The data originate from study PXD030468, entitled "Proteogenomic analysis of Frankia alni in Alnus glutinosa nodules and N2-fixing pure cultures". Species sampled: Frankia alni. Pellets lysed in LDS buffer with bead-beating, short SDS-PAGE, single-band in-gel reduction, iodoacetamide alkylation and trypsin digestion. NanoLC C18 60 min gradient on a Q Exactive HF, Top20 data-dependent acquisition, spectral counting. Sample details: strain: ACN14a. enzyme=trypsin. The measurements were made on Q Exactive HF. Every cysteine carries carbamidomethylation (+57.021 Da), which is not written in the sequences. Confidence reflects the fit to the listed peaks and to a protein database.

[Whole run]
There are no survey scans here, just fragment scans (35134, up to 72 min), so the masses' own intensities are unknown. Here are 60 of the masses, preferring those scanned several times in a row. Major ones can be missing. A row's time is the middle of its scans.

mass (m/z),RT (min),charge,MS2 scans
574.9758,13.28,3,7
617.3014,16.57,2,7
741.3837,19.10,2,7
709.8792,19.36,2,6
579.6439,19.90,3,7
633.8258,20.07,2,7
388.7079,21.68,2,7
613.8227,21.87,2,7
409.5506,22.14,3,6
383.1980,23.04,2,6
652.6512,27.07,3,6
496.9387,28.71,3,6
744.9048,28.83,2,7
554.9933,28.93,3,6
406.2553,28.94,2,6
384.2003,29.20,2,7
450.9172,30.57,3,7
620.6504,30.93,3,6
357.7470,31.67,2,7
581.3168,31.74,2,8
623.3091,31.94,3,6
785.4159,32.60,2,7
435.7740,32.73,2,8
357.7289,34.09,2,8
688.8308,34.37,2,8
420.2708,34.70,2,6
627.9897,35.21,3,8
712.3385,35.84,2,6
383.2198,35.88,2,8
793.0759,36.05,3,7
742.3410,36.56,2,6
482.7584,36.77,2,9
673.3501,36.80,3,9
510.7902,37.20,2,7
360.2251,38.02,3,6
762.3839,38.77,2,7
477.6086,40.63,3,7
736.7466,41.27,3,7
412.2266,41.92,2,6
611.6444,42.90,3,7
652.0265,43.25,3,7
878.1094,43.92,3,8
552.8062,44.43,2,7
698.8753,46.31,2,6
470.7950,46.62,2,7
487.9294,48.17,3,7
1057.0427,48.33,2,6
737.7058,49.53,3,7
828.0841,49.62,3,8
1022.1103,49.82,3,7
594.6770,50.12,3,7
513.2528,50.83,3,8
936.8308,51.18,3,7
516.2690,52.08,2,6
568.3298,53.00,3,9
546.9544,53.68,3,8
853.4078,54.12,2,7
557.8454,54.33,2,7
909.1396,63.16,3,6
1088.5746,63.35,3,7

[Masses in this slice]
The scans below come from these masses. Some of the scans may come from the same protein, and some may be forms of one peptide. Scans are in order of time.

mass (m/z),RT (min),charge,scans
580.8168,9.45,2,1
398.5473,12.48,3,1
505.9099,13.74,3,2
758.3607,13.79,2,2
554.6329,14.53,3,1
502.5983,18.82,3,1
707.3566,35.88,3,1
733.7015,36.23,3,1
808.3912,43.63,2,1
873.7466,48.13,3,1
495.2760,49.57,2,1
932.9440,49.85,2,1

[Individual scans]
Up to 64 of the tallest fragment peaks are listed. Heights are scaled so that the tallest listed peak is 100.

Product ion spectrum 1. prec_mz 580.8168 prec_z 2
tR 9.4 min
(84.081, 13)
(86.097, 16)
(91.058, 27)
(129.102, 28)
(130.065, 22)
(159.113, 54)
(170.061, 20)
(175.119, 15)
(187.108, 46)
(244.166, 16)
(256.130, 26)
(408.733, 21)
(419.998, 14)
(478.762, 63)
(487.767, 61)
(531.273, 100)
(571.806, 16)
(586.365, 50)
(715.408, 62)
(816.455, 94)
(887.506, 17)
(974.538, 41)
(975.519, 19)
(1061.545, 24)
Matched peaks:
531.273	y10^2
816.455	y7
478.762	y9-H2O^2
715.408	y6
487.767	y9^2
159.113	a2
586.365	y5
187.108	b2
974.538	y9
129.102	y1-H2O
256.130	b3-H2O
1061.545	y10
408.733	y7^2
887.506	y8
244.166	y2
571.806	prec-H2O^2
84.081	immonium K-NH3
Candidate sequences:
- VSSATESVRPK - 0.99
Protein: DUF3618 domain-containing protein (FRAAL0499, Q0RTC7)

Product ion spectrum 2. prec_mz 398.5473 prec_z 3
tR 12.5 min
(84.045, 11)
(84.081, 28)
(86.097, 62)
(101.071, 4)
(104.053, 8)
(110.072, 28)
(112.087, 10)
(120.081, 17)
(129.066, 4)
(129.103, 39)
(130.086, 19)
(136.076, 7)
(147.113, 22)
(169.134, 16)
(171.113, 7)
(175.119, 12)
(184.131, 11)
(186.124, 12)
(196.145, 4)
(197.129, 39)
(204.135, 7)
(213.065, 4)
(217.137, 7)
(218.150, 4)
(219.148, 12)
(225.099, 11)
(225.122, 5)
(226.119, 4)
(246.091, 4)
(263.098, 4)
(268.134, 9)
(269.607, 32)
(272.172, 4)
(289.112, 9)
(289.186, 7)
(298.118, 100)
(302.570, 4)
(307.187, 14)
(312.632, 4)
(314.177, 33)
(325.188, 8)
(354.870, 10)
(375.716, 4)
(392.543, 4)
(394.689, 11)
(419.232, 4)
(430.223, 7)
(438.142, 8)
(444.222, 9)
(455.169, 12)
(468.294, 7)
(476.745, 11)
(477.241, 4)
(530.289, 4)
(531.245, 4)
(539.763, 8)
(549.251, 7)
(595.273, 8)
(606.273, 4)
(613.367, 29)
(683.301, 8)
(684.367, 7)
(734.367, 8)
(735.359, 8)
Matched peaks:
86.097	immonium L/I
129.103	y1-H2O
613.367	y6
110.072	immonium H
84.081	immonium K-NH3
147.113	y1
130.086	y1-NH3
307.187	y6^2
394.689	b7-H2O^2
476.745	y9^2
84.045	immonium Q-NH3
444.222	b8-H2O^2
325.188	internal PQV
289.186	y3
225.122	b2-NH3
419.232	y8^2
101.071	a1
218.150	y2
392.543	prec-H2O^3
375.716	y7^2
Candidate sequences:
- QLDSHPQVAAK - 0.99
Protein: DUF3618 domain-containing protein (FRAAL0499, Q0RTC7)

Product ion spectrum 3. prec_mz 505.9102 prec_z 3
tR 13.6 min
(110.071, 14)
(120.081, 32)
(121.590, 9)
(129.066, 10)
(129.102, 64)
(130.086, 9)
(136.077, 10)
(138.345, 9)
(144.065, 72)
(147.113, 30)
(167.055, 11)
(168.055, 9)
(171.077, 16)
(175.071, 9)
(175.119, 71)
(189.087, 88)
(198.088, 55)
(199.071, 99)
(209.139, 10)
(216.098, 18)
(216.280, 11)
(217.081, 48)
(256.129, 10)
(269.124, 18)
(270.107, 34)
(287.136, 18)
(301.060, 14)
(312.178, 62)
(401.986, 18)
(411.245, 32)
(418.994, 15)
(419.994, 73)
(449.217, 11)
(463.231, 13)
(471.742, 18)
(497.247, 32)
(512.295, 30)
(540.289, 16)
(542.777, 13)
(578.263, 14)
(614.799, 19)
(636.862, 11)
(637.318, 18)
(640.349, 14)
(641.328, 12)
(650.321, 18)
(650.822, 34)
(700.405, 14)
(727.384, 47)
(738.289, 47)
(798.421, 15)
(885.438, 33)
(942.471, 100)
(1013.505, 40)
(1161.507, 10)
Matched peaks:
942.471	y9
199.071	b2-H2O
189.087	a2
175.119	y1
312.178	y2
198.088	internal SQ-H2O
217.081	b2
727.384	y6
1013.505	y10
270.107	b3-H2O
411.245	y3
512.295	y4
614.799	y13^2
650.321	y14^2
287.136	internal ASQ
471.742	y9^2
269.124	internal ASQ-H2O
216.098	internal SQ
798.421	y7
640.349	y5
110.071	immonium H
542.777	y11^2
463.231	y9-NH3^2
129.066	internal AG
Candidate sequences:
- DTAGSAAGSASQTVHR - 0.99
Protein: DUF3618 domain-containing protein (FRAAL0499, Q0RTC7)

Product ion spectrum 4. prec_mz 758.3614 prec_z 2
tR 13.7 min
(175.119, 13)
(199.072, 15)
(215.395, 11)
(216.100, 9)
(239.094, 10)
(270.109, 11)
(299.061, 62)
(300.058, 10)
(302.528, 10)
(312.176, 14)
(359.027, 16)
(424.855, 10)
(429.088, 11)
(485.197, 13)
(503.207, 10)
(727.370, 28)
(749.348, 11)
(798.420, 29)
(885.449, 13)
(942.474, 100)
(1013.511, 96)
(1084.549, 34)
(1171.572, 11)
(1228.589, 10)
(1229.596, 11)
Same neutral mass as scan 3, at another charge and at about the same time. Recurring here: that scan's y1, y2, y6, y7, y9 and y10.
Matched peaks:
942.474	y9
1013.511	y10
1084.549	y11
798.420	y7
727.370	y6
199.072	b2-H2O
312.176	y2
485.197	b6-H2O
885.449	y8
175.119	y1
1229.596	y13+i
270.109	b3-H2O
749.348	prec-H2O^2
1171.572	y12
503.207	b6
1228.589	y13
Candidate sequences:
- DTAGSAAGSASQTVHR - 0.99
Protein: DUF3618 domain-containing protein (FRAAL0499, Q0RTC7)

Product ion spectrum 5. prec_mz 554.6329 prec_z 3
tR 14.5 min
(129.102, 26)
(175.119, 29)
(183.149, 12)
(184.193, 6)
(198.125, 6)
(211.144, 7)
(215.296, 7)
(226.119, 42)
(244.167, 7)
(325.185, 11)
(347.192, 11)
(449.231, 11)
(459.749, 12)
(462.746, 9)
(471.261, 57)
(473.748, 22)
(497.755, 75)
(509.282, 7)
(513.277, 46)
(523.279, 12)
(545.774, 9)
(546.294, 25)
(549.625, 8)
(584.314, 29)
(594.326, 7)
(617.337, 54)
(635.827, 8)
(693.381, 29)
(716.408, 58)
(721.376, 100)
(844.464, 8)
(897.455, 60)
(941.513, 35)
Matched peaks:
721.376	b6
716.408	y7
471.261	y9^2
617.337	y6
513.277	b4
226.119	internal PQ
941.513	y9
175.119	y1
584.314	b5
693.381	a6
546.294	y5
473.748	b8^2
523.279	b9^2
325.185	internal PQV
462.746	y9-NH3^2
635.827	b12-H2O^2
844.464	y8
594.326	b11^2
198.125	internal PQ-CO
Candidate sequences:
- RQLDAHPQVAATAQR - 0.99
Protein: DUF3618 domain-containing protein (FRAAL0499, Q0RTC7)

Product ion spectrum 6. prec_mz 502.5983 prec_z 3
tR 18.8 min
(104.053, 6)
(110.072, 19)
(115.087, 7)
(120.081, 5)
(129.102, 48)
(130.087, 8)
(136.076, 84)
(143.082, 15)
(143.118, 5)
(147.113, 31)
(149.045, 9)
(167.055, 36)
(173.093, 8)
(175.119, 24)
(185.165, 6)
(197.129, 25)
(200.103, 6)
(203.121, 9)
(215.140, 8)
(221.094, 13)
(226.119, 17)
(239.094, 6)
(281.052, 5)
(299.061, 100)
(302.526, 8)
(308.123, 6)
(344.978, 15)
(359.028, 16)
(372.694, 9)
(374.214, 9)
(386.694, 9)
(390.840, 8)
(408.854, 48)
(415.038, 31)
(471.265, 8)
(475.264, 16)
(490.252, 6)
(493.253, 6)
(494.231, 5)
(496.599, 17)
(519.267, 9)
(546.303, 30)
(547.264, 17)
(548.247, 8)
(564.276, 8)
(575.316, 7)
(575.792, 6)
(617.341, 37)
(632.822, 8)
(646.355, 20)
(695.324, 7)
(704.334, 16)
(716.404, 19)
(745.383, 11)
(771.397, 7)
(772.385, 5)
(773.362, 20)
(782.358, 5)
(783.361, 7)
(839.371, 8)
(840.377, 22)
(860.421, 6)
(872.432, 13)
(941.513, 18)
Against scan 5, the neutral mass is about 156.10 Da lighter. Shared peaks include that scan's y1, y5, y6, y7, y9 and y9^2.
Matched peaks:
617.341	y6
546.303	y5
175.119	y1
773.362	b7-NH3
716.404	y7
110.072	immonium H
941.513	y9
496.599	prec-H2O^3
547.264	b5-H2O
475.264	y4
872.432	b8-NH3
386.694	b7-H2O^2
374.214	y3
471.265	y9^2
632.822	y12^2
548.247	b5-NH3
575.316	y11^2
772.385	b7-H2O
Candidate sequences:
- QLDAHPQVAATAQR - 0.99
Protein: DUF3618 domain-containing protein (FRAAL0499, Q0RTC7)

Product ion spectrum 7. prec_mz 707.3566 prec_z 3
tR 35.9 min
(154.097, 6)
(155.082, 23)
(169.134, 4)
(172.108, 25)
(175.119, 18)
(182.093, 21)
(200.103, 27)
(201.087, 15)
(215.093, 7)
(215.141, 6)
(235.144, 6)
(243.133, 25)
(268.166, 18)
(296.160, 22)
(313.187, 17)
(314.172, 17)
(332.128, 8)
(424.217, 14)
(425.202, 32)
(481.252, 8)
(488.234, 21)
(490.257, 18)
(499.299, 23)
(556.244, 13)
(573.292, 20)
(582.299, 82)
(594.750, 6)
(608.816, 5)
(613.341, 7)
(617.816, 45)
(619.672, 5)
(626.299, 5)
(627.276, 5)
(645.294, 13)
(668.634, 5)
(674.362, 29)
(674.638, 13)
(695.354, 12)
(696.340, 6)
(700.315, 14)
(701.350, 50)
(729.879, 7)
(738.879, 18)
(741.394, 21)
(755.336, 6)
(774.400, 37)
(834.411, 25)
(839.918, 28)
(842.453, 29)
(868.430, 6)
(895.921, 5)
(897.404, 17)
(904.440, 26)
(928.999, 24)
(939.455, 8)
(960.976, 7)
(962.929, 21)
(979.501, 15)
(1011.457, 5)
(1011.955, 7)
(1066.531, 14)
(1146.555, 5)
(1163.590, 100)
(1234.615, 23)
Matched peaks:
1163.590	y10
582.299	y10^2
701.350	prec-H2O^3
617.816	y11^2
774.400	y14^2
425.202	b4-NH3
842.453	y7
674.362	y12^2
839.918	y15^2
200.103	b2
904.440	y16^2
172.108	a2
243.133	internal IE
499.299	y4
1234.615	y11
296.160	b3-NH3
741.394	y6
182.093	b2-H2O
573.292	y10-H2O^2
175.119	y1
490.257	y8^2
738.879	y13^2
313.187	b3
314.172	internal AIE
201.087	internal AE
979.501	y8
424.217	b4-H2O
1066.531	y9
556.244	b5-NH3
481.252	y8-H2O^2
939.455	b9-H2O
332.128	internal EMA
960.976	y17^2
613.341	y5
729.879	y13-H2O^2
755.336	b7-H2O
215.141	internal IE-CO
868.430	b8-H2O
895.921	y16-NH3^2
608.816	y11-H2O^2
626.299	b6-H2O
627.276	b6-NH3
1146.555	y10-NH3
Candidate sequences:
- QAIEMAELAPSHTQNPQVR - 0.99
Protein: DUF305 domain-containing protein (FRAAL0899, Q0RS99)

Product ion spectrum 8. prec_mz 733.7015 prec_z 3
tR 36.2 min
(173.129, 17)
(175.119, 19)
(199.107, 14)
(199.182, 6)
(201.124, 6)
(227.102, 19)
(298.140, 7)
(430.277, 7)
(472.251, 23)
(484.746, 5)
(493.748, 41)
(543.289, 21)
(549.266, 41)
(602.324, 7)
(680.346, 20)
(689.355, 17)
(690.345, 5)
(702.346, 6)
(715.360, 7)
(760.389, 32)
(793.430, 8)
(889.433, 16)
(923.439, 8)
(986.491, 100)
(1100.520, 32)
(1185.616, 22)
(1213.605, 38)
Matched peaks:
986.491	y10
493.748	y10^2
1213.605	b11
1100.520	b10
760.389	y8
1185.616	a11
175.119	y1
227.102	internal EP
689.355	y7
173.129	a2
889.433	y9
199.107	internal EP-CO
298.140	internal PEA
430.277	y4
602.324	y6
201.124	b2
702.346	b6
484.746	y10-H2O^2
Candidate sequences:
- SLESREPETALPEASGDAIAR - 0.99
Protein: Carboxylate--amine ligase (FRAAL2860, Q0RLV0)

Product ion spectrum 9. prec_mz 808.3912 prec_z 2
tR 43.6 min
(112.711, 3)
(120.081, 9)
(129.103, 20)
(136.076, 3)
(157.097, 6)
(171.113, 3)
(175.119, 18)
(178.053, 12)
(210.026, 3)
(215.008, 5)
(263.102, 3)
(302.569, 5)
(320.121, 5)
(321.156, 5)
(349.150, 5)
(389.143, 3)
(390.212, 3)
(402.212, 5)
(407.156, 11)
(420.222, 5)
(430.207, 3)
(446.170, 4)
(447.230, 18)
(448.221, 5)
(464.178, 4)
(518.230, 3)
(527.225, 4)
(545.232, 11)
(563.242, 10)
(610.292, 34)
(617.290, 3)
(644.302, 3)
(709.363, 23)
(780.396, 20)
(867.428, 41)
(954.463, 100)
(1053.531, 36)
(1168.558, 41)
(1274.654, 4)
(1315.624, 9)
Matched peaks: none
Candidate sequences: unidentified

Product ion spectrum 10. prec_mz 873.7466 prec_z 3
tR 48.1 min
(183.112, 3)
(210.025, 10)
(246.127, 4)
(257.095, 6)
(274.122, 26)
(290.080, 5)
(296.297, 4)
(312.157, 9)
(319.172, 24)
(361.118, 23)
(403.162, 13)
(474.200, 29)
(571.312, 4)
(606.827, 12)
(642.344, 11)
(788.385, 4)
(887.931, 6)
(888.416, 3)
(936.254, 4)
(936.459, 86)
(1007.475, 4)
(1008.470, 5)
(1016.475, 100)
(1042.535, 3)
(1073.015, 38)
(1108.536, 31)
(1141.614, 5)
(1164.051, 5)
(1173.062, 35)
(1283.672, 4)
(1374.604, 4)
Matched peaks: none
Candidate sequences: none found

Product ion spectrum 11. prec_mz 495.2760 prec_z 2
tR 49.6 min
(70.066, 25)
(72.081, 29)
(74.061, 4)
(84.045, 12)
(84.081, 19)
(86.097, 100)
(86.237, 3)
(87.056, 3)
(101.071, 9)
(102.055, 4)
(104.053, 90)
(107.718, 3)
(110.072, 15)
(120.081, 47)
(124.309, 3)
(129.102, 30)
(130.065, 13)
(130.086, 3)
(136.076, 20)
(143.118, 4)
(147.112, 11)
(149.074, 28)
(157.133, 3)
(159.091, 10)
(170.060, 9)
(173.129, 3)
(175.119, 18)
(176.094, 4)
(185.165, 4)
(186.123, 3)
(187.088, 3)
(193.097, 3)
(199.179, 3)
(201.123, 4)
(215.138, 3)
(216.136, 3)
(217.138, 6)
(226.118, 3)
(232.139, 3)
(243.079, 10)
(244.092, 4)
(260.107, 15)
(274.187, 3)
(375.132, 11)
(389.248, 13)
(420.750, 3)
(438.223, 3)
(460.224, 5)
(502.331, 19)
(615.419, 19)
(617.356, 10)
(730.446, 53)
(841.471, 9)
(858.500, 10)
Matched peaks:
86.097	immonium L/I
104.053	immonium M
730.446	y6
502.331	y4
615.419	y5
260.107	b2
389.248	y3
84.045	immonium Q-NH3
375.132	b3
858.500	y7
243.079	b2-NH3
101.071	immonium Q
841.471	y7-NH3
244.092	internal QD
74.061	immonium T
420.750	y7-H2O^2
215.138	internal LT
Candidate sequences:
- MQDLLTRI - 0.90
Protein: DUF305 domain-containing protein (FRAAL0899, Q0RS99)

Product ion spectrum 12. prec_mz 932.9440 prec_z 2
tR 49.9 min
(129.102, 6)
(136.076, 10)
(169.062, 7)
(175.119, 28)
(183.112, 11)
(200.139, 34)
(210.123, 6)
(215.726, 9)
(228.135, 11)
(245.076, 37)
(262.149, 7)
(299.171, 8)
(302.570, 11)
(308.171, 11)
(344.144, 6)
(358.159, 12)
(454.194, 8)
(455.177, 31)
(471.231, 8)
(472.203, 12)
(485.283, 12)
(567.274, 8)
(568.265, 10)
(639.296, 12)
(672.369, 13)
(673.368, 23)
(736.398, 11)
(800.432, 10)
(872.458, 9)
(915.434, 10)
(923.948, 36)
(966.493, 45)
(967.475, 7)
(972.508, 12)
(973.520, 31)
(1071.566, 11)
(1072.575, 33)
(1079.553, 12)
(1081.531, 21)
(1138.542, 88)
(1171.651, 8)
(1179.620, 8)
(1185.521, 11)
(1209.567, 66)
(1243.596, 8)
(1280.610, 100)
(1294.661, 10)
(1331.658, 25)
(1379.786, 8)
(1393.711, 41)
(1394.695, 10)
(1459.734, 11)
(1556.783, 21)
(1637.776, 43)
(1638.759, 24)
Matched peaks:
1280.610	y12
1138.542	y10
1209.567	y11
966.493	y8
1637.776	y15
1393.711	y13
245.076	internal DE
923.948	prec-H2O^2
200.139	a2
455.177	b4-NH3
175.119	y1
1081.531	y9
358.159	internal DEL
472.203	b4
639.296	b6-NH3
228.135	b2
736.398	y6
568.265	b5-NH3
136.076	immonium Y
454.194	b4-H2O
567.274	b5-H2O
210.123	b2-H2O
344.144	internal VDE
Candidate sequences:
- QVDELAAGDTEVAEYVR - 0.90
Protein: Carboxylate--amine ligase (FRAAL2860, Q0RLV0)

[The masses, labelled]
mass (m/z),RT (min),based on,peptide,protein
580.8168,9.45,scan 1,VSSATESVRPK,DUF3618 domain-containing protein (Q0RTC7)
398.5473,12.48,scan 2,QLDSHPQVAAK,DUF3618 domain-containing protein (Q0RTC7)
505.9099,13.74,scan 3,DTAGSAAGSASQTVHR,DUF3618 domain-containing protein (Q0RTC7)
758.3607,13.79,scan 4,DTAGSAAGSASQTVHR,DUF3618 domain-containing protein (Q0RTC7)
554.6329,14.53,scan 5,RQLDAHPQVAATAQR,DUF3618 domain-containing protein (Q0RTC7)
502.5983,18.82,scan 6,QLDAHPQVAATAQR,DUF3618 domain-containing protein (Q0RTC7)
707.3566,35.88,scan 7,QAIEMAELAPSHTQNPQVR,DUF305 domain-containing protein (Q0RS99)
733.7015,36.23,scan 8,SLESREPETALPEASGDAIAR,Carboxylate--amine ligase (Q0RLV0)
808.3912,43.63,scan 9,unknown,-
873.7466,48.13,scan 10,unknown,-
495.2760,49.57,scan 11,MQDLLTRI,DUF305 domain-containing protein (Q0RS99)
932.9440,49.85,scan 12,QVDELAAGDTEVAEYVR,Carboxylate--amine ligase (Q0RLV0)

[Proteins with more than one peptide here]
- Scans 1, 2, 3, 4, 5 and 6: 5 peptides of DUF3618 domain-containing protein (FRAAL0499, Q0RTC7). These scans cover residues 48-58, 83-97 and 100-126 of its 181 residues.
- Scans 7 and 11: 2 peptides of DUF305 domain-containing protein (FRAAL0899, Q0RS99). These scans cover residues 57-75 and 224-231 of its 231 residues.
- Scans 8 and 12: 2 peptides of Carboxylate--amine ligase (FRAAL2860, Q0RLV0). These scans cover residues 232-269 of its 280 residues.